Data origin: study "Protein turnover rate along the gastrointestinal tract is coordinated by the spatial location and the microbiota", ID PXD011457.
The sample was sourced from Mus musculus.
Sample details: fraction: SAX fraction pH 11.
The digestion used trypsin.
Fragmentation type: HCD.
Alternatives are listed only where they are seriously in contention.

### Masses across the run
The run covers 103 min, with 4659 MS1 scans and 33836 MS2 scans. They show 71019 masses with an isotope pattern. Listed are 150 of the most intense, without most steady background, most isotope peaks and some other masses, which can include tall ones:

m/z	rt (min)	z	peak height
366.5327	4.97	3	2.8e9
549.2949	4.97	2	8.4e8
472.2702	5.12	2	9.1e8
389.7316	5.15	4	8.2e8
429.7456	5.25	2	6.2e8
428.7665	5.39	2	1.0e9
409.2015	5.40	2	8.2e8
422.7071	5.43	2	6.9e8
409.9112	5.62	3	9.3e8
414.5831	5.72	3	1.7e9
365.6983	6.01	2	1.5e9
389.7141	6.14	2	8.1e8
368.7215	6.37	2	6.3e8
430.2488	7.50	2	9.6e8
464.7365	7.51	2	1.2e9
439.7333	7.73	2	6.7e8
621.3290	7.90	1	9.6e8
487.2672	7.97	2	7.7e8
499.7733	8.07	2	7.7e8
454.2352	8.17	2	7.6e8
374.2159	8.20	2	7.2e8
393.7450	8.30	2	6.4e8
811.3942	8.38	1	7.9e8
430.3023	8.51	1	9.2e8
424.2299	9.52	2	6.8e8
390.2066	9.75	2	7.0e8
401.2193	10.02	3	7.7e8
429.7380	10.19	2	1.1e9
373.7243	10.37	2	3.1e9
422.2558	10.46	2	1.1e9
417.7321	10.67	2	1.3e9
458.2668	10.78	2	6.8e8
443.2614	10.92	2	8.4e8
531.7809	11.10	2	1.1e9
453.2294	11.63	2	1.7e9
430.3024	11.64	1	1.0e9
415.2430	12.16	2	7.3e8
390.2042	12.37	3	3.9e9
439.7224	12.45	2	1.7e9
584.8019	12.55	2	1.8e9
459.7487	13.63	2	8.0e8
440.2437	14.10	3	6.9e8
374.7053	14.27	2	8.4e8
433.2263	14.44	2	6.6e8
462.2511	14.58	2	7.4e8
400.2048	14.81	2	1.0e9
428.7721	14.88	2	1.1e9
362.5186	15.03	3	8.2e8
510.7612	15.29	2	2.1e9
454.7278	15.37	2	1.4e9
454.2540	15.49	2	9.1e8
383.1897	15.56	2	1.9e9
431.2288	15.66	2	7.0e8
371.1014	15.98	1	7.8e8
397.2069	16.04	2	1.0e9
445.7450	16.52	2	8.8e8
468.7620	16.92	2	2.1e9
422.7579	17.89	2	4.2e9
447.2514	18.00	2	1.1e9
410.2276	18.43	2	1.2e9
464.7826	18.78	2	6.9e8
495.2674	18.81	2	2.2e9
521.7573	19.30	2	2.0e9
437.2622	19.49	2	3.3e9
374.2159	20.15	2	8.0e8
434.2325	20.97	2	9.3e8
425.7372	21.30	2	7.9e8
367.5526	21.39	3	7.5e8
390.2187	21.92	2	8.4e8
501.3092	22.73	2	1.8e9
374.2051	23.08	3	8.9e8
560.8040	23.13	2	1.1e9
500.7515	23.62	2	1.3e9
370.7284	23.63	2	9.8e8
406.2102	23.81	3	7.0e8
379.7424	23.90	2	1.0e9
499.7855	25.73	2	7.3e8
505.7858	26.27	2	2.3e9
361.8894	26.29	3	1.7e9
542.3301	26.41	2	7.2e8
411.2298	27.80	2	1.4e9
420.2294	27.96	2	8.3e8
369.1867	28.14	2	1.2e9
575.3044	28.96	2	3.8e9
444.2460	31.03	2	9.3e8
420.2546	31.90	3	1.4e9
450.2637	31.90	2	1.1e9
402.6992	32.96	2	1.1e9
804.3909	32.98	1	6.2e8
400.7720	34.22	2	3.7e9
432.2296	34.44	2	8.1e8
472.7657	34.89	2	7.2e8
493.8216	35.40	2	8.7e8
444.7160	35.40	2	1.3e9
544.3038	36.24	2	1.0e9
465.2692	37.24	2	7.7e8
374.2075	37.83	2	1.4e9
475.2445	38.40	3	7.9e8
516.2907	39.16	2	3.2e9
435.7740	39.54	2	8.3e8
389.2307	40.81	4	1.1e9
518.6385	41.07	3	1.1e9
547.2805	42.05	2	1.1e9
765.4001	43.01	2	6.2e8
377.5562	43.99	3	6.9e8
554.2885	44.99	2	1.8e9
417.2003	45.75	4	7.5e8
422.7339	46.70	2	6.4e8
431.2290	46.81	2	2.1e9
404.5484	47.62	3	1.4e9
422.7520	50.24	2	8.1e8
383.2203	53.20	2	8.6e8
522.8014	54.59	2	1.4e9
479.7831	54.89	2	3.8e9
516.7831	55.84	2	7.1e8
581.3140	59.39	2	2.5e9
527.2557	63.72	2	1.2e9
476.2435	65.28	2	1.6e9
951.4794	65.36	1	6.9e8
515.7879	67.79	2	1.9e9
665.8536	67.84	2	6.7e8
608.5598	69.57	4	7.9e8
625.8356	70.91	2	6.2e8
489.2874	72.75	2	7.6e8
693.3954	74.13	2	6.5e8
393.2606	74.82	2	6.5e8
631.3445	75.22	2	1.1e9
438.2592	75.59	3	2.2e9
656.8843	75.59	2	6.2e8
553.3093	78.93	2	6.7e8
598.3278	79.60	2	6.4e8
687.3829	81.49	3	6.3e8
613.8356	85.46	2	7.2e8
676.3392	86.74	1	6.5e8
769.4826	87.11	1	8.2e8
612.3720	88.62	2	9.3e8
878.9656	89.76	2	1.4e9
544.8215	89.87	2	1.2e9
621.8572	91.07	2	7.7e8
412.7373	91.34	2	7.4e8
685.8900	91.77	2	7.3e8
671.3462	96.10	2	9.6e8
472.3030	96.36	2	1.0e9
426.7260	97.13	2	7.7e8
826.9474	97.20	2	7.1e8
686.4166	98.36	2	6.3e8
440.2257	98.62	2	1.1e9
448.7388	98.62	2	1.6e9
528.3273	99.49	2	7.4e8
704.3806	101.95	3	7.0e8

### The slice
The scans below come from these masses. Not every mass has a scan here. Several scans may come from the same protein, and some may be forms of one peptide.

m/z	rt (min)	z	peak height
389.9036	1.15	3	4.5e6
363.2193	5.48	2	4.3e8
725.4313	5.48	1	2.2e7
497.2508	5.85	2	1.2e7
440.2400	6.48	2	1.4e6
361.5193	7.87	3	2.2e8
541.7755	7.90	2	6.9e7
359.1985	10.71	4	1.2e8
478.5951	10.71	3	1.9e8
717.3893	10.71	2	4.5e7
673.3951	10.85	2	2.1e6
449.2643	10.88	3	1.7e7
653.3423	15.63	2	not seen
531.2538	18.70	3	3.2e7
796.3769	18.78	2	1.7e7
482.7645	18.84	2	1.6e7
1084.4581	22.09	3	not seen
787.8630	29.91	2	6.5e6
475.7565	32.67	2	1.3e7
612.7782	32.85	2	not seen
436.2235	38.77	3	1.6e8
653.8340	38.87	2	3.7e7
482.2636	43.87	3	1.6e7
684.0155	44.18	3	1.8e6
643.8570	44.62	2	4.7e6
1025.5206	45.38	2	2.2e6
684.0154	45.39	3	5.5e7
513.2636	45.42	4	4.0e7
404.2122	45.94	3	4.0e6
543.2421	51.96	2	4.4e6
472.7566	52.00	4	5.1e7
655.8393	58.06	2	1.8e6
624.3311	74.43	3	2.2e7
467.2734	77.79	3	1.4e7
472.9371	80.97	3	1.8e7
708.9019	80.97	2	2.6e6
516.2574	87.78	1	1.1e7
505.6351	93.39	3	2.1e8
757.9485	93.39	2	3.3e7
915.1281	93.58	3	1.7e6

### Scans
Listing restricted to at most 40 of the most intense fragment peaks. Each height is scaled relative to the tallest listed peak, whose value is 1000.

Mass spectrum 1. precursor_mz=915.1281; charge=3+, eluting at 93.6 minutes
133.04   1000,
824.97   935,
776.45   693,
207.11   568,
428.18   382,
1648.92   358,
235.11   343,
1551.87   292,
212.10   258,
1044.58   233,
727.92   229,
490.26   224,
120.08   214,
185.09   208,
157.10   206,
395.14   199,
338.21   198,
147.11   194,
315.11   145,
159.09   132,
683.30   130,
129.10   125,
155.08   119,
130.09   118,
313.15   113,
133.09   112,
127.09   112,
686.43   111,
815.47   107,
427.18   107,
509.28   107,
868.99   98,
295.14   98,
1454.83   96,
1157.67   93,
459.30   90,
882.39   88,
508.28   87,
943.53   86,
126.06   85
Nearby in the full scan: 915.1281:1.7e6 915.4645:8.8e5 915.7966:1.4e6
Rank 1: SFC[Carbamidomethyl]PGGTDSVSPPPSIITQENLGRVK (strong, 90%)
Source protein: (E3-independent) E2 ubiquitin-conjugating enzyme UBE2O (Ube2o, Q6ZPJ3)
Ion assignments: 120.08 (immonium F), 127.09 (internal-PG-CO), 129.10 (y1-H2O), 130.09 (y1-NH3), 133.04 (immonium C(cam)), 147.11 (y1), 155.08 (internal-PG), 157.10 (internal-SP-CO), 185.09 (internal-SP), 207.11 (a2), 212.10 (internal-PGG), 235.11 (b2), 313.15 (internal-PGGT), 315.11 (internal-C[Carbamidomethyl]PG), 395.14 (b3), 428.18 (internal-PGGTD), 459.30 (y4), 686.43 (y6), 727.92 (y13^2), 776.45 (y14^2), 815.47 (y7), 824.97 (y15^2), 943.53 (y8), 1044.58 (y9), 1157.67 (y10), 1454.83 (y13), 1551.87 (y14), 1648.92 (y15)

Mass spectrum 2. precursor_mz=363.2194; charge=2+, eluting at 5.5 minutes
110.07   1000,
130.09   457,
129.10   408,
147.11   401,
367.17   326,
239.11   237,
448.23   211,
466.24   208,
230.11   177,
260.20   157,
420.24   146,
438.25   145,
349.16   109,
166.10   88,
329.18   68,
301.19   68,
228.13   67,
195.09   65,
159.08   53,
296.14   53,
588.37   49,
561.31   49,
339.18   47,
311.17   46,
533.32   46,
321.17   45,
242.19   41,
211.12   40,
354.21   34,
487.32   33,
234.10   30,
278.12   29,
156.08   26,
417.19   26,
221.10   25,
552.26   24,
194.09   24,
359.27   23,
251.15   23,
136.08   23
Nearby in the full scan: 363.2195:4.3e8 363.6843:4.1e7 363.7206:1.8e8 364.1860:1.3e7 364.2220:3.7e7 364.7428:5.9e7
Rank 1: HTGAVLK (very strong, 99%)
Source protein: Dolichyl-diphosphooligosaccharide--protein glycosyltransferase subunit 1 (Rpn1, Q91YQ5)
Ion assignments: 110.07 (immonium H), 129.10 (y1-H2O), 130.09 (y1-NH3), 147.11 (y1), 159.08 (internal-TG), 211.12 (a2), 221.10 (b2-H2O), 228.13 (internal-GAV), 230.11 (internal-TGA), 239.11 (b2), 242.19 (y2-H2O), 260.20 (y2), 278.12 (b3-H2O), 296.14 (b3), 329.18 (internal-TGAV), 339.18 (a4), 349.16 (b4-H2O), 354.21 (parent-H2O^2), 359.27 (y3), 367.17 (b4), 438.25 (a5), 448.23 (b5-H2O), 466.24 (b5), 487.32 (y5), 561.31 (b6-H2O), 588.37 (y6)

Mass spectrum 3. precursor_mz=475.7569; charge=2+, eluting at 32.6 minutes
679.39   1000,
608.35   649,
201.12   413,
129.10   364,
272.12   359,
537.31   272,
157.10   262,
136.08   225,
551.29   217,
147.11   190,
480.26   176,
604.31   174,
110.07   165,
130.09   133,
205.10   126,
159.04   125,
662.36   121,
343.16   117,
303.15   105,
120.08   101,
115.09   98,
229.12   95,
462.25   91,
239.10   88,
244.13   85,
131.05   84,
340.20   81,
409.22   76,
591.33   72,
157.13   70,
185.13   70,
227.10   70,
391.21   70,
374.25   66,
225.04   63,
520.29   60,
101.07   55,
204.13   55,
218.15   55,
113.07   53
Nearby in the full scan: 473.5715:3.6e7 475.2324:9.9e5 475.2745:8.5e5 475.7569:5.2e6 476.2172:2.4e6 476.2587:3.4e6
Rank 1: [Carbamyl]-DIAAYRAK (strong, 90%)
Source protein: High mobility group protein B1 (Hmgb1, P63158) (or a close relative)
Ion assignments: 129.10 (y1-H2O), 130.09 (y1-NH3), 131.05 (a1), 136.08 (immonium Y), 147.11 (y1), 157.13 (internal-IA-CO), 159.04 (b1), 185.13 (internal-IA), 201.12 (y2-NH3), 218.15 (y2), 244.13 (a2), 272.12 (b2), 340.20 (y6^2), 343.16 (b3), 374.25 (y3), 391.21 (internal-AYR), 462.25 (internal-AAYR), 520.29 (y4-NH3), 537.31 (y4), 591.33 (y5-NH3), 608.35 (y5), 662.36 (y6-NH3), 679.39 (y6)

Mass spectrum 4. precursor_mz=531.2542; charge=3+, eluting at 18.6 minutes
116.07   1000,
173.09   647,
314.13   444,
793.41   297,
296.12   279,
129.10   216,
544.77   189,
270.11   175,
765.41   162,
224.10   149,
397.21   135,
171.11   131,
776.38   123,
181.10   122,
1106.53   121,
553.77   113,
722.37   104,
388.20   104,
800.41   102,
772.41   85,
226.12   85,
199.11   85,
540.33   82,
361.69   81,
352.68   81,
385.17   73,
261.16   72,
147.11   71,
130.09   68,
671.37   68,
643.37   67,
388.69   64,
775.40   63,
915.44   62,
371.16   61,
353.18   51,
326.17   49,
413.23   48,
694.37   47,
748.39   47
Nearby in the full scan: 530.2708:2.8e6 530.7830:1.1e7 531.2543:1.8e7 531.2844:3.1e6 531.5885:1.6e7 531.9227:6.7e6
Rank 1: QQRHTAAPTDPTDGP (very strong, 99%)
Source protein: Proteolipid protein 2 (Plp2, Q9R1Q7)
Ion assignments: 116.07 (y1), 171.11 (internal-PT-CO), 173.09 (y2), 181.10 (internal-PT-H2O), 199.11 (internal-PT), 270.11 (y3-H2O), 296.12 (internal-PTD-H2O), 314.13 (internal-PTD), 326.17 (b5^2), 352.68 (b6-H2O^2), 353.18 (b6-NH3^2), 361.69 (b6^2), 371.16 (y4-H2O), 385.17 (internal-APTD), 388.20 (b7-H2O^2), 388.69 (b7-NH3^2), 397.21 (b7^2), 413.23 (b3), 544.77 (b10-H2O^2), 553.77 (b10^2), 694.37 (a6), 722.37 (b6), 765.41 (a7), 775.40 (b7-H2O), 776.38 (b7-NH3), 793.41 (b7), 1106.53 (b10)

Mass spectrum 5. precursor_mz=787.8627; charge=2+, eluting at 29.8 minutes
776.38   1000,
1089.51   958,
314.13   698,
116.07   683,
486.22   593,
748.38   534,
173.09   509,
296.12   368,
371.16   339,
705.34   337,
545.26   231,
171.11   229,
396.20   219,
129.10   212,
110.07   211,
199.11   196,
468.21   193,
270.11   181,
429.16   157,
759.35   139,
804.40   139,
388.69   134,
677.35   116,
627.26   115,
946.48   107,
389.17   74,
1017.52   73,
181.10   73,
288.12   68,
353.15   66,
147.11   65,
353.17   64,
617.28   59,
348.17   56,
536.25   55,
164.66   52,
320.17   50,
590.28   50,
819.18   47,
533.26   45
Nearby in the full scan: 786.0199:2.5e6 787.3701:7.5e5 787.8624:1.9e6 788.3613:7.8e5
Relative to scan 4, the neutral mass is about 17.03 Da lighter. Recurring here: scan 4's y1 and y2. Moved by the same mass, divided by the ion's charge: that scan's b3 to 396.20, b6 to 705.34, b7 to 776.38, b7^2 to 388.69, b10 to 1089.51.
Rank 1: [Gln->pyro-Glu]-QQRHTAAPTDPTDGP (very strong, 99%)
Source protein: Proteolipid protein 2 (Plp2, Q9R1Q7)
Ion assignments: 110.07 (immonium H), 116.07 (y1), 171.11 (internal-PT-CO), 173.09 (y2), 181.10 (internal-PT-H2O), 199.11 (internal-PT), 270.11 (y3-H2O), 288.12 (y3), 296.12 (internal-PTD-H2O), 314.13 (internal-PTD), 371.16 (y4-H2O), 388.69 (b7^2), 389.17 (y4), 396.20 (b3), 429.16 (internal-DPTD), 468.21 (y5-H2O), 486.22 (y5), 533.26 (b4), 536.25 (b10-H2O^2), 545.26 (b10^2), 617.28 (b5-NH3), 627.26 (internal-PTDPTD), 677.35 (a6), 705.34 (b6), 748.38 (a7), 759.35 (b7-NH3), 776.38 (b7), 1089.51 (b10)

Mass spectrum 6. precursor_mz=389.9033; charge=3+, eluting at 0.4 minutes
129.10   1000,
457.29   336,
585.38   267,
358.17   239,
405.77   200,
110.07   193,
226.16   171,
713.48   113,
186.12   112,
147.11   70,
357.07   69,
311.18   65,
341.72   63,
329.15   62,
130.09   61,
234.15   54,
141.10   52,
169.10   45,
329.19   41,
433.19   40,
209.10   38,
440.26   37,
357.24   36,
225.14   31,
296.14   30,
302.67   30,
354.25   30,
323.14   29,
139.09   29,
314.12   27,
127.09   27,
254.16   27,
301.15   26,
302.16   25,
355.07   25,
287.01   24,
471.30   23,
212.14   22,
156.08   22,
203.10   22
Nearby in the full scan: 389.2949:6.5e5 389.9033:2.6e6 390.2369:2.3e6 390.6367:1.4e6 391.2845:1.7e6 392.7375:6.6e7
Rank 1: GKGDPKKPRGK (moderate, 75%)
Source protein: High mobility group protein B1 (Hmgb1, P63158), if the peptide is right
Ion assignments: 129.10 (y1-H2O), 130.09 (y1-NH3), 147.11 (y1), 169.10 (b2-NH3), 186.12 (b2), 225.14 (b3-H2O), 226.16 (internal-PK), 254.16 (internal-PR), 301.15 (internal-KGD), 311.18 (internal-PRG), 354.25 (internal-PKK), 357.24 (y6^2), 358.17 (b4), 405.77 (y7^2), 440.26 (y4-NH3), 457.29 (y4), 585.38 (y5), 713.48 (y6)

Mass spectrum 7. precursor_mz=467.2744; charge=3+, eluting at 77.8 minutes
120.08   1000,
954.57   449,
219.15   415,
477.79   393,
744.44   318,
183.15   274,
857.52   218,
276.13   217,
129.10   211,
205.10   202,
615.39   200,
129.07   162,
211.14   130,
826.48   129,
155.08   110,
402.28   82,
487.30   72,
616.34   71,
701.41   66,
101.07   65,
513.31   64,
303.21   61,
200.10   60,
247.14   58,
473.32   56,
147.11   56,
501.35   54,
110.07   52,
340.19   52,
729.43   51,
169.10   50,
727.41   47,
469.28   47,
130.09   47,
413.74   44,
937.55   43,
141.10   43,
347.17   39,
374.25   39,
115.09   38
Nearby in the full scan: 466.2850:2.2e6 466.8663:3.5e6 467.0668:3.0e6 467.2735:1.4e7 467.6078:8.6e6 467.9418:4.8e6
Rank 1: VFGAAPLENVVRK (very strong, 99%)
Source protein: Nuclear respiratory factor 1 (Nrf1, Q9WU00)
Ion assignments: 101.07 (internal-GA-CO), 120.08 (immonium F), 129.07 (internal-GA), 129.10 (y1-H2O), 130.09 (y1-NH3), 141.10 (internal-AP-CO), 147.11 (y1), 169.10 (internal-AP), 183.15 (internal-PL-CO), 200.10 (internal-GAA), 205.10 (internal-FG), 211.14 (internal-PL), 219.15 (a2), 247.14 (b2), 276.13 (internal-FGA), 303.21 (y2), 340.19 (internal-PLE), 347.17 (internal-FGAA), 402.28 (y3), 469.28 (y8-NH3^2), 477.79 (y8^2), 501.35 (y4), 513.31 (y9^2), 615.39 (y5), 727.41 (y6-NH3), 744.44 (y6), 857.52 (y7), 937.55 (y8-NH3), 954.57 (y8)

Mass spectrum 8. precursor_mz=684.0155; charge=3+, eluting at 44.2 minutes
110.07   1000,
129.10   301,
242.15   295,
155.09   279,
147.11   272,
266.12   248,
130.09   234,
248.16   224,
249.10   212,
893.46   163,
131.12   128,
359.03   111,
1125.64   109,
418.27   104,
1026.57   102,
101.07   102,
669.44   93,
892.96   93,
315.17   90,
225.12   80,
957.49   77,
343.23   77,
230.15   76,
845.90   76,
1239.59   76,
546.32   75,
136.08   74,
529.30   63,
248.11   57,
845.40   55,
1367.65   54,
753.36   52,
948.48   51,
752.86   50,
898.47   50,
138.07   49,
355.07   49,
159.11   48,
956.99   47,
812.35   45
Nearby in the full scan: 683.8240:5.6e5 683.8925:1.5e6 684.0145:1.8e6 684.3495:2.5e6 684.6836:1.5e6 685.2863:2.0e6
Rank 1: HQSVQLPREGQEDQGLTK (strong, 90%)
Source protein: Polypyrimidine tract-binding protein 1 (Ptbp1, P17225)
Ion assignments: 101.07 (immonium Q), 110.07 (immonium H), 129.10 (y1-H2O), 130.09 (y1-NH3), 147.11 (y1), 230.15 (y2-H2O), 242.15 (internal-QL), 248.11 (b2-H2O), 248.16 (y2), 249.10 (b2-NH3), 266.12 (b2), 315.17 (internal-QSV), 343.23 (y3-H2O), 418.27 (y4), 529.30 (y5-NH3), 546.32 (y5), 752.86 (b13^2), 753.36 (b13^2 13C), 845.40 (b15^2), 845.90 (b15^2 13C), 892.96 (y16^2), 893.46 (y16^2 13C), 948.48 (y17-NH3^2), 956.99 (y17^2), 957.49 (y17^2 13C)

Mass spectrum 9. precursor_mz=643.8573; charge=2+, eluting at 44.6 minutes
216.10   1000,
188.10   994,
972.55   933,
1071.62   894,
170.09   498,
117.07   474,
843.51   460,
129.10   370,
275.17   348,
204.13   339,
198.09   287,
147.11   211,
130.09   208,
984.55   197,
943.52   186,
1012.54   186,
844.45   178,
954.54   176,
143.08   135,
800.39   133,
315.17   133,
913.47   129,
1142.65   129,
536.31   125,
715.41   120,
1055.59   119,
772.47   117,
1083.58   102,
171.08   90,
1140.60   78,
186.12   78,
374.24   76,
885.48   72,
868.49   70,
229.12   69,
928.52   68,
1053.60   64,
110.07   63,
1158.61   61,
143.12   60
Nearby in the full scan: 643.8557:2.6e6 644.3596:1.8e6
Rank 1: [Carbamidomethyl]-SAVEAERLVAGK (moderate, 80%)
Source protein: Dolichyl-diphosphooligosaccharide--protein glycosyltransferase subunit 1 (Rpn1, Q91YQ5), if the peptide is right
Ion assignments: 117.07 (a1), 129.10 (y1-H2O), 130.09 (y1-NH3), 147.11 (y1), 186.12 (y2-H2O), 188.10 (a2), 198.09 (b2-H2O), 204.13 (y2), 216.10 (b2), 229.12 (internal-VE), 275.17 (y3), 315.17 (b3), 374.24 (y4), 536.31 (y10^2), 772.47 (y7), 800.39 (b7), 843.51 (y8), 885.48 (a8), 913.47 (b8), 954.54 (y9-H2O), 972.55 (y9), 984.55 (a9), 1012.54 (b9), 1053.60 (y10-H2O), 1055.59 (a10), 1071.62 (y10), 1083.58 (b10), 1140.60 (b11), 1142.65 (y11)

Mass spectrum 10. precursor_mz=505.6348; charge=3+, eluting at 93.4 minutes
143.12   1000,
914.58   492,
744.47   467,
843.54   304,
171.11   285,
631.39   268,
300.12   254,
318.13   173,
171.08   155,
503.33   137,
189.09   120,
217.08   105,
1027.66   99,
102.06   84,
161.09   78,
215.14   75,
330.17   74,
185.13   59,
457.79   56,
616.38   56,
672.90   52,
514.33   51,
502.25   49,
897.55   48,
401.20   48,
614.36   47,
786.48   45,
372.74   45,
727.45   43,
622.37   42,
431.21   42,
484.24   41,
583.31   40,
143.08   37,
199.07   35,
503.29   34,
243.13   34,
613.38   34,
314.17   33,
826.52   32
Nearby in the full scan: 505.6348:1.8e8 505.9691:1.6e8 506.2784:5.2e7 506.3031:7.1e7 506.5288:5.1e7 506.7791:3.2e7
Rank 1: AVTSEIAVLQSRLK (very strong, 99%)
Source protein: Dolichyl-diphosphooligosaccharide--protein glycosyltransferase subunit 1 (Rpn1, Q91YQ5)
Ion assignments: 102.06 (immonium E), 143.12 (a2), 161.09 (internal-TS-CO), 171.08 (internal-TS-H2O), 171.11 (b2), 185.13 (internal-IA), 189.09 (internal-TS), 199.07 (internal-SE-H2O), 215.14 (internal-EI-CO), 217.08 (internal-SE), 243.13 (internal-EI), 300.12 (internal-TSE-H2O), 314.17 (internal-EIA), 318.13 (internal-TSE), 330.17 (internal-SEI), 372.74 (y6^2), 401.20 (internal-SEIA), 431.21 (internal-TSEI), 457.79 (y8^2), 503.33 (y4), 514.33 (y9^2), 583.31 (b6-H2O), 613.38 (y5-H2O), 614.36 (y5-NH3), 622.37 (y11^2), 631.39 (y5), 672.90 (y12^2), 727.45 (y6-NH3), 744.47 (y6), 826.52 (y7-NH3), 843.54 (y7), 897.55 (y8-NH3), 914.58 (y8), 1027.66 (y9)

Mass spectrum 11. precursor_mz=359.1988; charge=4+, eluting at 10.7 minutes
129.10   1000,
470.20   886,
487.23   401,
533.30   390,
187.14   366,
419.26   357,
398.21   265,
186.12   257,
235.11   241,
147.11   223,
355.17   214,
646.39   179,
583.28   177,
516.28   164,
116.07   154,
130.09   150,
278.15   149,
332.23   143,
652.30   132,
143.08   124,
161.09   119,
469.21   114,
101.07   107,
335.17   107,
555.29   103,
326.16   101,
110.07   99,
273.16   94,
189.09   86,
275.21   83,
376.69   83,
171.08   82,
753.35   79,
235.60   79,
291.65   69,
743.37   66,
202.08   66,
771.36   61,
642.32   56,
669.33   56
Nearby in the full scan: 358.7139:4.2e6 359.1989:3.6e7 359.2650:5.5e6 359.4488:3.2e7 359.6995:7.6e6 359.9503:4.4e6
Rank 1: QSRDISTLNSGKK (very strong, 99%)
Source protein: Dolichyl-diphosphooligosaccharide--protein glycosyltransferase subunit 1 (Rpn1, Q91YQ5)
Ion assignments: 101.07 (a1), 129.10 (y1-H2O), 130.09 (y1-NH3), 147.11 (y1), 161.09 (internal-ST-CO), 171.08 (internal-ST-H2O), 186.12 (internal-GK), 189.09 (internal-ST), 202.08 (internal-NS), 235.11 (b4-H2O^2), 235.60 (b4-NH3^2), 273.16 (internal-SGK), 275.21 (y2), 291.65 (b5-H2O^2), 332.23 (y3), 335.17 (b6-H2O^2), 355.17 (b3-NH3), 419.26 (y4), 469.21 (b4-H2O), 470.20 (b4-NH3), 487.23 (b4), 516.28 (y5-NH3), 533.30 (y5), 583.28 (b5-NH3), 646.39 (y6), 669.33 (b6-H2O), 771.36 (b7-NH3)

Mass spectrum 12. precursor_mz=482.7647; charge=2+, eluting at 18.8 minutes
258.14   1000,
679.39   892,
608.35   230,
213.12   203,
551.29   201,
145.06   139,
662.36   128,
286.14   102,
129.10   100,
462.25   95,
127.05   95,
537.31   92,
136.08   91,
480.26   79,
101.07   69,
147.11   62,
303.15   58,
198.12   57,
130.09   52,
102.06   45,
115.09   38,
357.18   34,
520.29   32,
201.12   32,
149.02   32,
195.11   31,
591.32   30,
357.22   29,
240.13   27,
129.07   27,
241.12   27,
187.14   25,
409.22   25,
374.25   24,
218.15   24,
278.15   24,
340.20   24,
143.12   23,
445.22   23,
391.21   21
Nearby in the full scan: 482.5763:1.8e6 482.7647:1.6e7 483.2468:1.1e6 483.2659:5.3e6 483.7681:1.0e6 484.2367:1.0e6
Relative to scan 3, the neutral mass is about 14.02 Da heavier. Shared peaks include scan 3's y1, y2, y3, y4, y5, y6 and y6^2. Shifted by that mass: that scan's b2 to 286.14, b3 to 357.18.
Rank 1: [Carbamidomethyl]-DIAAYRAK (moderate, 70%)
Source protein: High mobility group protein B1 (Hmgb1, P63158) (or a close relative), if the peptide is right
Ion assignments: 129.10 (y1-H2O), 130.09 (y1-NH3), 136.08 (immonium Y), 145.06 (a1), 147.11 (y1), 201.12 (y2-NH3), 218.15 (y2), 258.14 (a2), 286.14 (b2), 340.20 (y6^2), 357.18 (b3), 357.22 (y3-NH3), 374.25 (y3), 391.21 (internal-AYR), 462.25 (internal-AAYR), 520.29 (y4-NH3), 537.31 (y4), 591.32 (y5-NH3), 608.35 (y5), 662.36 (y6-NH3), 679.39 (y6)

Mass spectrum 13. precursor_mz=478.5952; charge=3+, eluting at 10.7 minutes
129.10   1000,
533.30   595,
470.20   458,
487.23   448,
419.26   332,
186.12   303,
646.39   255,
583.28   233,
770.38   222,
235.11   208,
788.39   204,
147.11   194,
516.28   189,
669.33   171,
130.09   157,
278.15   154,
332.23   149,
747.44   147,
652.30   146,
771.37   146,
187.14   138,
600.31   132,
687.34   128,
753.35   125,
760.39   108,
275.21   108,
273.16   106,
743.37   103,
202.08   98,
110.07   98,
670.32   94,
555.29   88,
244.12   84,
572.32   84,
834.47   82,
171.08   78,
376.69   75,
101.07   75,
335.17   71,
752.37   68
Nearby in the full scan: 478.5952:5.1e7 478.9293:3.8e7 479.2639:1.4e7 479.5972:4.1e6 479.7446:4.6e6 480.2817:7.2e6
Same neutral mass as scan 11, in a different charge state and at about the same time. Recurring here: that scan's b4, y1, y2, y3, y4, y5 and y6.
Rank 1: QSRDISTLNSGKK (very strong, 99%)
Source protein: Dolichyl-diphosphooligosaccharide--protein glycosyltransferase subunit 1 (Rpn1, Q91YQ5)
Ion assignments: 101.07 (a1), 129.10 (y1-H2O), 130.09 (y1-NH3), 147.11 (y1), 186.12 (internal-GK), 202.08 (internal-NS), 235.11 (b4-H2O^2), 244.12 (b4^2), 273.16 (internal-SGK), 275.21 (y2), 332.23 (y3), 335.17 (b6-H2O^2), 419.26 (y4), 470.20 (b4-NH3), 487.23 (b4), 516.28 (y5-NH3), 533.30 (y5), 572.32 (a5), 583.28 (b5-NH3), 600.31 (b5), 646.39 (y6), 669.33 (b6-H2O), 670.32 (b6-NH3), 687.34 (b6), 747.44 (y7), 760.39 (a7), 770.38 (b7-H2O), 771.37 (b7-NH3), 788.39 (b7), 834.47 (y8)

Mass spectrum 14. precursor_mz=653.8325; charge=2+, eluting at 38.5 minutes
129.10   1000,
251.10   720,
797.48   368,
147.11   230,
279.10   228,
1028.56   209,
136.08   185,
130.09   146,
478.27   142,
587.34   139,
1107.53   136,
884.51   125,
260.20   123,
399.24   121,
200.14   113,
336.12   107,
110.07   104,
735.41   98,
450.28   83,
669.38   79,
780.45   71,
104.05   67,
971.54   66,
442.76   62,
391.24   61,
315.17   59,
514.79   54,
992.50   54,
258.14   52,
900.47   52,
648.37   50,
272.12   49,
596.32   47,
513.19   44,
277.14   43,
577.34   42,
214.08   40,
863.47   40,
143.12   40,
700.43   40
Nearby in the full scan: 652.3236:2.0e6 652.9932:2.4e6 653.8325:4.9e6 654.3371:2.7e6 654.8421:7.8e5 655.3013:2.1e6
Rank 1: DYGSSPLHRFK (very strong, 99%)
Source protein: Polypyrimidine tract-binding protein 1 (Ptbp1, P17225)
Ion assignments: 110.07 (immonium H), 129.10 (y1-H2O), 130.09 (y1-NH3), 136.08 (immonium Y), 147.11 (y1), 251.10 (a2), 272.12 (internal-SSP), 279.10 (b2), 336.12 (b3), 399.24 (y6^2), 442.76 (y7^2), 450.28 (y3), 514.79 (y9^2), 587.34 (y4), 596.32 (y10^2), 700.43 (y5), 780.45 (y6-NH3), 797.48 (y6), 884.51 (y7), 971.54 (y8), 1028.56 (y9)

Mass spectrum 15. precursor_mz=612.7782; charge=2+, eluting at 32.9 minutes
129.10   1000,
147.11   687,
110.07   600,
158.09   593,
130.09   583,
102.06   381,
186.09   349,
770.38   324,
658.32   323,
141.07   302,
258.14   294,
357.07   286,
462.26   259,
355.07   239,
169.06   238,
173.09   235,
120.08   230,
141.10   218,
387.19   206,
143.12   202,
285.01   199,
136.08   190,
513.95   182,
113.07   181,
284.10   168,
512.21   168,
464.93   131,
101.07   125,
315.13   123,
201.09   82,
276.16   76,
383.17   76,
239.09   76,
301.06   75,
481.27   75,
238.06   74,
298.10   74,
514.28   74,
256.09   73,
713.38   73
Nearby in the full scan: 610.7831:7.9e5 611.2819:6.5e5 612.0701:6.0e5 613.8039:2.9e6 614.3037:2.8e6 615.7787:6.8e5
Rank 1: no reliable match

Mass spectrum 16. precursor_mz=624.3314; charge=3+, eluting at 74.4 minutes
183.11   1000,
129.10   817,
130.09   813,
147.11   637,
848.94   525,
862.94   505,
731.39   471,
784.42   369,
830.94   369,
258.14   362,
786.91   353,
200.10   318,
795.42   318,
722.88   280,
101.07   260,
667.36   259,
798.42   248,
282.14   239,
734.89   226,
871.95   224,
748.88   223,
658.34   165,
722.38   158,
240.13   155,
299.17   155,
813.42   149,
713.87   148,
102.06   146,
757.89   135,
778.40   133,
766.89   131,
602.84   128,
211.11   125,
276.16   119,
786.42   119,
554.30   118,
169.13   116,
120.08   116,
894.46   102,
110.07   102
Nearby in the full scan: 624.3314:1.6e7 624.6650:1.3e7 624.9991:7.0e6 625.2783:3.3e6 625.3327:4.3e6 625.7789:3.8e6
Rank 1: [Gln->pyro-Glu]-QVAQQEAERARFVVEK (very strong, 99%)
Source protein: Prohibitin 1 (Phb1, P67778)
Ion assignments: 101.07 (immonium Q), 102.06 (immonium E), 120.08 (immonium F), 129.10 (y1-H2O), 130.09 (y1-NH3), 147.11 (y1), 183.11 (a2), 200.10 (internal-AQ), 211.11 (b2), 258.14 (y2-H2O), 276.16 (y2), 282.14 (b3), 299.17 (internal-VAQ), 554.30 (y14^3), 602.84 (y10^2), 667.36 (y11^2), 722.38 (y12-H2O^2), 722.88 (y12-NH3^2), 731.39 (y12^2), 748.88 (b13^2), 786.42 (y13-H2O^2), 786.91 (y13-NH3^2), 795.42 (y13^2), 798.42 (b14^2), 830.94 (y14^2), 862.94 (b15^2)

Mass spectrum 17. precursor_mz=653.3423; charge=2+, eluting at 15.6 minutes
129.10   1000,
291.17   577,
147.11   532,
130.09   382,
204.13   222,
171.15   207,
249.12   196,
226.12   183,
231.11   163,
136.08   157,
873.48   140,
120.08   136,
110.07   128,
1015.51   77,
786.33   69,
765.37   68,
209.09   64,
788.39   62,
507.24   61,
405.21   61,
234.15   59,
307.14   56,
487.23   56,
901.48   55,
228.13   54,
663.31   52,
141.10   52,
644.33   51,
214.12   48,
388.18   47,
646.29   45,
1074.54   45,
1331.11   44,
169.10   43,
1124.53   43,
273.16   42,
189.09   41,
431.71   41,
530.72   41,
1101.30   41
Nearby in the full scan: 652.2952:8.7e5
Compared with scan 13, this peptide measures about 128.09 Da lighter. Shared peaks include that scan's b4, b7 and y1. Shifted by that mass: scan 13's y3 to 204.13 (y2 here), y4 to 291.17 (y3 here), y5 to 405.21 (y4 here).
Rank 1: QSRDISTLNSGK (very strong, 99%)
Source protein: Dolichyl-diphosphooligosaccharide--protein glycosyltransferase subunit 1 (Rpn1, Q91YQ5)
Ion assignments: 129.10 (y1-H2O), 130.09 (y1-NH3), 147.11 (y1), 204.13 (y2), 273.16 (y3-H2O), 291.17 (y3), 388.18 (y4-NH3), 405.21 (y4), 487.23 (b4), 644.33 (parent-H2O^2), 788.39 (b7), 873.48 (a8), 901.48 (b8), 1015.51 (b9)

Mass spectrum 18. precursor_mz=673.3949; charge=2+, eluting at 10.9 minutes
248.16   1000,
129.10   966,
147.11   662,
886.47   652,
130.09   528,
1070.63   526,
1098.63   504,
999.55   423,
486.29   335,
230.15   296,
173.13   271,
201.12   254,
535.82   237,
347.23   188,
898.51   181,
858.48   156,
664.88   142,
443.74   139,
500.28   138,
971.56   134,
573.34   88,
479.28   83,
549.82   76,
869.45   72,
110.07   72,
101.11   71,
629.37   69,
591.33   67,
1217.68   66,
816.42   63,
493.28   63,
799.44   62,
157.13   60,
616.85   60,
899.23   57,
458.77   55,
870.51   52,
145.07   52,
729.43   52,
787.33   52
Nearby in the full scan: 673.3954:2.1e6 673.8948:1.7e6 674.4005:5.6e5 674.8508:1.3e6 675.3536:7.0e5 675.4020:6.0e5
Rank 1: LSSGKRQELVTK (very strong, 99%)
Source protein: Dolichyl-diphosphooligosaccharide--protein glycosyltransferase subunit 1 (Rpn1, Q91YQ5)
Ion assignments: 101.11 (immonium K), 129.10 (y1-H2O), 130.09 (y1-NH3), 147.11 (y1), 173.13 (a2), 201.12 (b2), 230.15 (y2-H2O), 248.16 (y2), 347.23 (y3), 443.74 (b8^2), 500.28 (b9^2), 549.82 (b10^2), 573.34 (y10^2), 591.33 (b11-H2O^2), 616.85 (y11^2), 629.37 (b6), 664.88 (parent-NH3^2), 858.48 (a8), 869.45 (b8-NH3), 886.47 (b8), 971.56 (a9), 999.55 (b9), 1070.63 (a10), 1098.63 (b10)

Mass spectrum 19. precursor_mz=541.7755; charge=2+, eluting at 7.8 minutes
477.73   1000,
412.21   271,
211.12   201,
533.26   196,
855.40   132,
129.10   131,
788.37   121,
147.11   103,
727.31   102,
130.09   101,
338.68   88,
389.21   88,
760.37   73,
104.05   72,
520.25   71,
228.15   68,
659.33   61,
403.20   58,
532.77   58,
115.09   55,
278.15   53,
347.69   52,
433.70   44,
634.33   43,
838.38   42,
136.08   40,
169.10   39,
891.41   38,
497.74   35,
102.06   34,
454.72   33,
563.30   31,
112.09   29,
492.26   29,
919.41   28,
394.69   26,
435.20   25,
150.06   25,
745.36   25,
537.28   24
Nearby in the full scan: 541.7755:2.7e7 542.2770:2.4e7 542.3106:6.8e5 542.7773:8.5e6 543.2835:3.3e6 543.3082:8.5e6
Rank 1: ARYEREMK (very strong, 99%)
Source protein: High mobility group protein B1 (Hmgb1, P63158)
Ion assignments: 102.06 (immonium E), 104.05 (immonium M), 112.09 (immonium R-NH3), 129.10 (y1-H2O), 130.09 (y1-NH3), 136.08 (immonium Y), 147.11 (y1), 211.12 (b2-NH3), 228.15 (b2), 278.15 (y2), 338.68 (b5^2), 394.69 (b6-NH3^2), 403.20 (b6^2), 492.26 (a4), 497.74 (y7-NH3^2), 520.25 (b4), 532.77 (parent-H2O^2), 533.26 (parent-NH3^2), 563.30 (y4), 659.33 (b5-NH3), 788.37 (b6-NH3), 838.38 (y6-NH3), 855.40 (y6), 919.41 (b7-NH3)

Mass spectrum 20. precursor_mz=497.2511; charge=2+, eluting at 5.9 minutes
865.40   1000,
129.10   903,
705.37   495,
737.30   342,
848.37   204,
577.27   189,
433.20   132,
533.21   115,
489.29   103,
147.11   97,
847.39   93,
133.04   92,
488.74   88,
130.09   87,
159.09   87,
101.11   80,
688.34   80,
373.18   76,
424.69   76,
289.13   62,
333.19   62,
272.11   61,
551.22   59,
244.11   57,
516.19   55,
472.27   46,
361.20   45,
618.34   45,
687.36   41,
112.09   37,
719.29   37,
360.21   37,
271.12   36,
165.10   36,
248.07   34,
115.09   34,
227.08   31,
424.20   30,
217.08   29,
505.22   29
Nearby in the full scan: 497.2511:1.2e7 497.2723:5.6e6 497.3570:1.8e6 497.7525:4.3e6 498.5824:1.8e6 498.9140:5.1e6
Rank 1: KC[Carbamidomethyl]SERWK (very strong, 99%)
Source protein: High mobility group protein B1 (Hmgb1, P63158) (or a close relative)
Ion assignments: 101.11 (a1), 112.09 (immonium R-NH3), 129.10 (y1-H2O), 130.09 (y1-NH3), 133.04 (immonium C(cam)), 147.11 (y1), 159.09 (immonium W), 217.08 (internal-SE), 248.07 (internal-C[Carbamidomethyl]S), 271.12 (b2-H2O), 272.11 (b2-NH3), 289.13 (b2), 333.19 (y2), 373.18 (internal-SER), 424.20 (b6^2), 424.69 (y6-NH3^2), 433.20 (y6^2), 472.27 (y3-NH3), 488.74 (parent-NH3^2), 489.29 (y3), 533.21 (internal-C[Carbamidomethyl]SER), 618.34 (y4), 687.36 (y5-H2O), 688.34 (y5-NH3), 705.37 (y5), 847.39 (b6), 848.37 (y6-NH3), 865.40 (y6)

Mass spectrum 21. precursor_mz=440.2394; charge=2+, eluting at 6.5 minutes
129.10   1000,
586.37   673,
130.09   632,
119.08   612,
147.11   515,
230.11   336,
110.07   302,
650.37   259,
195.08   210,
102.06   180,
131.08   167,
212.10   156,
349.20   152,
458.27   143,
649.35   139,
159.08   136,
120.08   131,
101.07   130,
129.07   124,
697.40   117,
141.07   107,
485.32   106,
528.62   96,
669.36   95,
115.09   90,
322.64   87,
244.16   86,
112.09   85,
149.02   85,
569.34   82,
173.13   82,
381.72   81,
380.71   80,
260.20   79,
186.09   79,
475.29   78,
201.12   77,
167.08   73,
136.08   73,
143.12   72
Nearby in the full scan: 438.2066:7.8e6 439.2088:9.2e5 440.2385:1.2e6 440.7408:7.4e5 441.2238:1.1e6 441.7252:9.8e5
Rank 1: TQTM[Oxidation]RVK (strong, 90%)
Source protein: Dolichyl-diphosphooligosaccharide--protein glycosyltransferase subunit 1 (Rpn1, Q91YQ5)
Ion assignments: 101.07 (immonium Q), 112.09 (immonium R-NH3), 129.10 (y1-H2O), 130.09 (y1-NH3), 147.11 (y1), 212.10 (b2-H2O), 230.11 (b2), 380.71 (y6-H2O^2), 485.32 (y4-CH4SO), 586.37 (y5-CH4SO), 650.37 (y5)

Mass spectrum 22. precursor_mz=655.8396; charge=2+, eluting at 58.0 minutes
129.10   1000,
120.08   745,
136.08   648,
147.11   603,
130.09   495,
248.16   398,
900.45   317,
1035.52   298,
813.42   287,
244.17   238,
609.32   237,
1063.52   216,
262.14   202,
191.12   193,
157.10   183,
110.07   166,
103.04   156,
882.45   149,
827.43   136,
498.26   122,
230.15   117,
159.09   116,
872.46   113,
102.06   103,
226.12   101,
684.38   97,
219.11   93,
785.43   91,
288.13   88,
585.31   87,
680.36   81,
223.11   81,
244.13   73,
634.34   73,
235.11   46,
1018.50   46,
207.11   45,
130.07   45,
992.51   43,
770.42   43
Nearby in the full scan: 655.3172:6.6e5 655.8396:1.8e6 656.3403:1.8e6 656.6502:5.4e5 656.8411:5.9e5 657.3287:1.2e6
Rank 1: [Carbamyl]-LASRNVESYTK (strong, 90%)
Source protein: Dolichyl-diphosphooligosaccharide--protein glycosyltransferase subunit 1 (Rpn1, Q91YQ5)
Ion assignments: 102.06 (immonium E), 129.10 (a1), 130.09 (y1-NH3), 136.08 (immonium Y), 147.11 (y1), 157.10 (b1), 230.15 (y2-H2O), 248.16 (y2), 498.26 (y4), 585.31 (b5), 684.38 (b6), 785.43 (a7), 813.42 (b7), 872.46 (a8), 882.45 (b8-H2O), 900.45 (b8), 1035.52 (a9), 1063.52 (b9)

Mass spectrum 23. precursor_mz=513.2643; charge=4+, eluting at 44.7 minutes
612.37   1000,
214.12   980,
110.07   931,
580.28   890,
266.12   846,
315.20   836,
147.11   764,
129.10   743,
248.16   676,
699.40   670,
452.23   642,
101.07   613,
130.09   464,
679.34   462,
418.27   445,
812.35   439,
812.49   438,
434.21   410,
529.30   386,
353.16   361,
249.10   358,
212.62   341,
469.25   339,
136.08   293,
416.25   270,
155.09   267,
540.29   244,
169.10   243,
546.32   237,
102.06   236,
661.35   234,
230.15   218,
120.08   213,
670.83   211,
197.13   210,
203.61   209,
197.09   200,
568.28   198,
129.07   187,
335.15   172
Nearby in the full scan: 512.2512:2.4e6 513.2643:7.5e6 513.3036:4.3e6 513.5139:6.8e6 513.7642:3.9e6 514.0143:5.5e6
The same neutral mass as scan 8, in a different charge state. Shared peaks include scan 8's b2, y1, y2, y4 and y5.
Rank 1: HQSVQLPREGQEDQGLTK (very strong, 99%)
Source protein: Polypyrimidine tract-binding protein 1 (Ptbp1, P17225)
Ion assignments: 101.07 (immonium Q), 102.06 (immonium E), 110.07 (immonium H), 129.10 (y1-H2O), 130.09 (y1-NH3), 147.11 (y1), 230.15 (y2-H2O), 248.16 (y2), 249.10 (b2-NH3), 266.12 (b2), 335.15 (b3-H2O), 353.16 (b3), 418.27 (y4), 434.21 (b4-H2O), 452.23 (b4), 529.30 (y5-NH3), 546.32 (y5), 568.28 (internal-PREGQ), 580.28 (b5), 661.35 (y6), 670.83 (y12-NH3^2), 679.34 (y12^2)

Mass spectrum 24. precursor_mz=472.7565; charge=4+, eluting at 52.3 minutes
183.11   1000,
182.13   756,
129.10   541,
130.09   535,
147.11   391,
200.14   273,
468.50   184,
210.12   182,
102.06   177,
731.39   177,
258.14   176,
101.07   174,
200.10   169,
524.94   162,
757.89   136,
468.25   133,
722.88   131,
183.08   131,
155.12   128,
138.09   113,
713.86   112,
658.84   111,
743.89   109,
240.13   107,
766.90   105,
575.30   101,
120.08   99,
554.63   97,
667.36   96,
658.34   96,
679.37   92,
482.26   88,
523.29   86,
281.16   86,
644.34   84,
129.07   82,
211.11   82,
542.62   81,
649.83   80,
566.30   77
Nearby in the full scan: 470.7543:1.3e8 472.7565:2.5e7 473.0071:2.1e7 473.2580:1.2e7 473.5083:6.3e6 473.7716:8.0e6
Compared with scan 16, the neutral mass is about 17.02 Da heavier. Recurring here: that scan's y1, y11^2 and y12^2.
Rank 1: QVAQQEAERARFVVEK (weak, 60%)
Source protein: Prohibitin 1 (Phb1, P67778), if the peptide is right
Ion assignments: 101.07 (a1), 102.06 (immonium E), 120.08 (immonium F), 129.10 (y1-H2O), 130.09 (y1-NH3), 147.11 (y1), 200.14 (a2), 210.12 (b2-H2O), 211.11 (b2-NH3), 258.14 (y2-H2O), 281.16 (b3-H2O), 468.25 (parent-H2O^4), 468.50 (parent-NH3^4), 658.84 (y11-NH3^2), 667.36 (y11^2), 722.88 (y12-NH3^2), 731.39 (y12^2)

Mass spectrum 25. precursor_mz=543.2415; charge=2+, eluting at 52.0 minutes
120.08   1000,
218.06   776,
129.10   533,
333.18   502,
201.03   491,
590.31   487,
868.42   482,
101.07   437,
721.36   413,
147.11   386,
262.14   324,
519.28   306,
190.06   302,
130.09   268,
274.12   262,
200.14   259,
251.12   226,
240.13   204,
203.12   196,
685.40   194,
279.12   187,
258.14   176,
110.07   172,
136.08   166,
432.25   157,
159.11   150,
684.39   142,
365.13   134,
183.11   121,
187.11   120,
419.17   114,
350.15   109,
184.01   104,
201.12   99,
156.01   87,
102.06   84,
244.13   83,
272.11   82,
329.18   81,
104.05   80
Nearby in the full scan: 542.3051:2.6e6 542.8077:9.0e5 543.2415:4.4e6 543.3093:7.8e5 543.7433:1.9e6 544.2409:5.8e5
Rank 1: GC[Carbamidomethyl]FMASVADK (very strong, 99%)
Source protein: D-glucuronyl C5-epimerase (Glce, Q9EPS3)
Ion assignments: 104.05 (immonium M), 120.08 (immonium F), 129.10 (y1-H2O), 130.09 (y1-NH3), 147.11 (y1), 159.11 (internal-SV-CO), 187.11 (internal-SV), 190.06 (a2), 218.06 (b2), 240.13 (internal-ASV-H2O), 244.13 (y2-H2O), 251.12 (internal-FM-CO), 258.14 (internal-ASV), 262.14 (y2), 279.12 (internal-FM), 329.18 (internal-ASVA), 333.18 (y3), 350.15 (internal-FMA), 365.13 (b3), 432.25 (y4), 519.28 (y5), 590.31 (y6), 721.36 (y7), 868.42 (y8)

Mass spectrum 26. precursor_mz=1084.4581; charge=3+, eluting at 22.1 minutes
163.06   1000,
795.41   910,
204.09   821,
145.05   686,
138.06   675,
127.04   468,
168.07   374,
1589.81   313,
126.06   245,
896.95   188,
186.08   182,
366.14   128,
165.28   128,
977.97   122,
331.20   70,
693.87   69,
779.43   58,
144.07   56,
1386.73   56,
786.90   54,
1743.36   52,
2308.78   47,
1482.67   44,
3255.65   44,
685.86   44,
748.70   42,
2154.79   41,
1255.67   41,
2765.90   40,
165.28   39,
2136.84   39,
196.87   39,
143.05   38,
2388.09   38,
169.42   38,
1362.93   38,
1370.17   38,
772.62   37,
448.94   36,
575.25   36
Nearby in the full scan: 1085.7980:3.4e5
Rank 1: unknown

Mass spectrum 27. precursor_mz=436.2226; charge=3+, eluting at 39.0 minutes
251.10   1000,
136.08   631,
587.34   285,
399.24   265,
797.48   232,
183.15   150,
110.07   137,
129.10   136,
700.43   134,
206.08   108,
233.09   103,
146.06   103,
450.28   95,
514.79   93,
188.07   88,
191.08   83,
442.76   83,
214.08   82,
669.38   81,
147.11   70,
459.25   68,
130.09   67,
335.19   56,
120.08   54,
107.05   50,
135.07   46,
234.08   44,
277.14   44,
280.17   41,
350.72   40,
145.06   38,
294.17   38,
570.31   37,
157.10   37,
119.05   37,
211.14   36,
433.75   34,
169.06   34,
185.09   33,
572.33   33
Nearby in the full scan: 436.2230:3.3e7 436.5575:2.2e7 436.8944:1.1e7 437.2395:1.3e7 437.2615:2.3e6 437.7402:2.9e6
The same neutral mass as scan 14, in a different charge state and at about the same time. Shared peaks include scan 14's y1, y3, y4, y5, y6, y6^2, y7^2 and y9^2.
Rank 1: DYGSSPLHRFK (very strong, 99%)
Source protein: Polypyrimidine tract-binding protein 1 (Ptbp1, P17225)
Ion assignments: 110.07 (immonium H), 120.08 (immonium F), 129.10 (y1-H2O), 130.09 (y1-NH3), 136.08 (immonium Y), 145.06 (internal-GS), 147.11 (y1), 157.10 (internal-SP-CO), 183.15 (internal-PL-CO), 185.09 (internal-SP), 211.14 (internal-PL), 251.10 (a2), 294.17 (y4^2), 350.72 (y5^2), 399.24 (y6^2), 433.75 (y7-H2O^2), 442.76 (y7^2), 450.28 (y3), 514.79 (y9^2), 570.31 (y4-NH3), 587.34 (y4), 700.43 (y5), 797.48 (y6)

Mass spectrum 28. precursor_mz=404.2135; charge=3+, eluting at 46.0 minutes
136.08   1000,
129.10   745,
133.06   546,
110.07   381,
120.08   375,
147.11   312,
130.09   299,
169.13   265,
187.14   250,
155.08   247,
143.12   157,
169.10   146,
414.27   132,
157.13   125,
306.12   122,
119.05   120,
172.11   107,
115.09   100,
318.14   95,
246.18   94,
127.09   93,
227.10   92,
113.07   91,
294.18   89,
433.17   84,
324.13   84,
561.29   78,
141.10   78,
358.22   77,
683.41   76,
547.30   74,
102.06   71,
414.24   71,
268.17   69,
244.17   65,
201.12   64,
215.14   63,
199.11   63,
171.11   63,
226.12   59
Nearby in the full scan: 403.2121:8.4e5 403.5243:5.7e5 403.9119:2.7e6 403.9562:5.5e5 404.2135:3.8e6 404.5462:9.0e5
Rank 1: EGHKLPVPGYN (weak, 60%)
Source protein: Cytochrome c oxidase assembly protein COX11, mitochondrial (Cox11, Q6P8I6), if the peptide is right
Ion assignments: 102.06 (a1), 110.07 (immonium H), 133.06 (y1), 136.08 (immonium Y), 294.18 (internal-PVP), 306.12 (b3-H2O), 318.14 (internal-PGY), 324.13 (b3), 433.17 (y4-NH3), 547.30 (b5-H2O)

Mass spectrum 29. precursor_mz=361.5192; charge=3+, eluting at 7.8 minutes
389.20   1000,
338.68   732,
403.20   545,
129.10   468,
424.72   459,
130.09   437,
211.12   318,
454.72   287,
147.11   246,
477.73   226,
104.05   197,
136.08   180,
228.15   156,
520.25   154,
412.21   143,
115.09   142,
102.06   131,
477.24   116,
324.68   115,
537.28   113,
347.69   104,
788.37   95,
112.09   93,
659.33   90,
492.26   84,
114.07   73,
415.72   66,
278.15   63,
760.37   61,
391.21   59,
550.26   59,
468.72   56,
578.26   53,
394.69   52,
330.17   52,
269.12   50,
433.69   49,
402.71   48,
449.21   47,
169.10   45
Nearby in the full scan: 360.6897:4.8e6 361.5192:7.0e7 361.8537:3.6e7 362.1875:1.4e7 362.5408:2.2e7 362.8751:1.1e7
Same neutral mass as scan 19, in a different charge state and at about the same time. Shared peaks include that scan's b2, b4, b5^2, b6^2, y1 and y2.
Rank 1: ARYEREMK (very strong, 99%)
Source protein: High mobility group protein B1 (Hmgb1, P63158)
Ion assignments: 102.06 (immonium E), 104.05 (immonium M), 112.09 (immonium R-NH3), 129.10 (y1-H2O), 130.09 (y1-NH3), 136.08 (immonium Y), 147.11 (y1), 211.12 (b2-NH3), 228.15 (b2), 278.15 (y2), 330.17 (b5-NH3^2), 338.68 (b5^2), 391.21 (b3), 394.69 (b6-NH3^2), 403.20 (b6^2), 449.21 (internal-RYE), 468.72 (b7^2), 492.26 (a4), 520.25 (b4), 578.26 (internal-YERE), 659.33 (b5-NH3), 788.37 (b6-NH3)

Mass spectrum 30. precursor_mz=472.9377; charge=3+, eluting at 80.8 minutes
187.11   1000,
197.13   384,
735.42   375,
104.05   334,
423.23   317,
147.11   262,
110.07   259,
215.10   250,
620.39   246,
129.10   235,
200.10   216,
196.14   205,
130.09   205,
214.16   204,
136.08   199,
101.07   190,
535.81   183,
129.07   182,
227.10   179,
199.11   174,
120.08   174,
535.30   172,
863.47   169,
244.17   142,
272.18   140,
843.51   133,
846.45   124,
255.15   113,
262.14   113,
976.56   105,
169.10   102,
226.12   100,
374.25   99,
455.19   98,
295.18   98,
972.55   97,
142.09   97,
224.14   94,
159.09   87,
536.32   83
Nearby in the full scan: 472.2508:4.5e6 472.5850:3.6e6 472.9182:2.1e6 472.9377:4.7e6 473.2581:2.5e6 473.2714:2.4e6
Rank 1: QIAQLQDFVRAK (very strong, 99%)
Source protein: Syntaxin-5 (Stx5, Q8K1E0)
Ion assignments: 101.07 (a1), 120.08 (immonium F), 129.10 (y1-H2O), 130.09 (y1-NH3), 147.11 (y1), 214.16 (a2), 224.14 (b2-H2O), 295.18 (b3-H2O), 374.25 (y3), 423.23 (b4-H2O), 536.32 (b5-H2O), 620.39 (y5), 735.42 (y6), 846.45 (y7-NH3), 863.47 (y7), 976.56 (y8)

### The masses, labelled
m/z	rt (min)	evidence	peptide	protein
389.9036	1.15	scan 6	GKGDPKKPRGK (uncertain)	Hmgb1, if the peptide is right
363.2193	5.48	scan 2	HTGAVLK	Rpn1
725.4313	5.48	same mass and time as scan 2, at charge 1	HTGAVLK	Rpn1
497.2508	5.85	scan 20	KC[Carbamidomethyl]SERWK	Hmgb1 (or a close relative)
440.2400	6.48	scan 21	TQTM[Oxidation]RVK	Rpn1
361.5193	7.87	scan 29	ARYEREMK	Hmgb1
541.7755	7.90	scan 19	ARYEREMK	Hmgb1
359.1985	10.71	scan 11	QSRDISTLNSGKK	Rpn1
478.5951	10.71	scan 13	QSRDISTLNSGKK	Rpn1
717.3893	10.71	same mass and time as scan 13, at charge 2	QSRDISTLNSGKK	Rpn1
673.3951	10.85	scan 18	LSSGKRQELVTK	Rpn1
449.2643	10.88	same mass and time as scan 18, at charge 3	LSSGKRQELVTK	Rpn1
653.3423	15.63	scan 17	QSRDISTLNSGK	Rpn1
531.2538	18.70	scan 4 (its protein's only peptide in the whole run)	QQRHTAAPTDPTDGP	Plp2 (rests on one peptide)
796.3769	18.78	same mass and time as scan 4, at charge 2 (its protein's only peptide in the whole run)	QQRHTAAPTDPTDGP	Plp2 (rests on one peptide)
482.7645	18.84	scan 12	[Carbamidomethyl]-DIAAYRAK (uncertain)	Hmgb1 (or a close relative), if the peptide is right
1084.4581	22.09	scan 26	unknown	-
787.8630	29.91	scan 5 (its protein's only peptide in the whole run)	[Gln->pyro-Glu]-QQRHTAAPTDPTDGP	Plp2 (rests on one peptide)
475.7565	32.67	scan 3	[Carbamyl]-DIAAYRAK	Hmgb1 (or a close relative)
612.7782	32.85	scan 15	unknown	-
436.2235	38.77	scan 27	DYGSSPLHRFK	Ptbp1
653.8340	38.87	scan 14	DYGSSPLHRFK	Ptbp1
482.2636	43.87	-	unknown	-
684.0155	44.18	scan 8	HQSVQLPREGQEDQGLTK	Ptbp1
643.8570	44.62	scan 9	[Carbamidomethyl]-SAVEAERLVAGK (uncertain)	Rpn1, if the peptide is right
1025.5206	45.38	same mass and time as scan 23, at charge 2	HQSVQLPREGQEDQGLTK	Ptbp1
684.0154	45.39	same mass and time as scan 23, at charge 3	HQSVQLPREGQEDQGLTK	Ptbp1
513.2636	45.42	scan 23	HQSVQLPREGQEDQGLTK	Ptbp1
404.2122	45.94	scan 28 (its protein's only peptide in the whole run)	EGHKLPVPGYN (uncertain)	Cox11, if the peptide is right (rests on one peptide)
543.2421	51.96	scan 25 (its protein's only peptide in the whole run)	GC[Carbamidomethyl]FMASVADK	Glce (rests on one peptide)
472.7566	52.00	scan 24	QVAQQEAERARFVVEK (uncertain)	Phb1, if the peptide is right
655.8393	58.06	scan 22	[Carbamyl]-LASRNVESYTK	Rpn1
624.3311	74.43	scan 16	[Gln->pyro-Glu]-QVAQQEAERARFVVEK	Phb1
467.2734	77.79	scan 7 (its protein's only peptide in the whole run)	VFGAAPLENVVRK	Nrf1 (rests on one peptide)
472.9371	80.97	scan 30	QIAQLQDFVRAK	Stx5
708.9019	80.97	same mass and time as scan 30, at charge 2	QIAQLQDFVRAK	Stx5
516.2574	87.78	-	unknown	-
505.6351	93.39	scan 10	AVTSEIAVLQSRLK	Rpn1
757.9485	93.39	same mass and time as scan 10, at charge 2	AVTSEIAVLQSRLK	Rpn1
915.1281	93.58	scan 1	SFC[Carbamidomethyl]PGGTDSVSPPPSIITQENLGRVK	Ube2o

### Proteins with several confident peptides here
- Scans 2, 10, 11, 13, 17, 18, 21 and 22: 7 peptides of Dolichyl-diphosphooligosaccharide--protein glycosyltransferase subunit 1 (Rpn1, Q91YQ5). These scans cover residues 171-188, 253-259, 506-518, 526-539 and 589-600 of its 608 residues. Scan 9 may belong here too.
- Scans 3, 19, 20 and 29: 3 peptides of High mobility group protein B1 (Hmgb1, P63158). These scans cover residues 44-50, 69-76 and 158-165 of its 215 residues. 2 of the peptides could also come from a close relative. Scans 6 and 12 may belong here too.
- Scans 8, 14, 23 and 27: 2 peptides of Polypyrimidine tract-binding protein 1 (Ptbp1, P17225). These scans cover residues 435-463 of its 555 residues.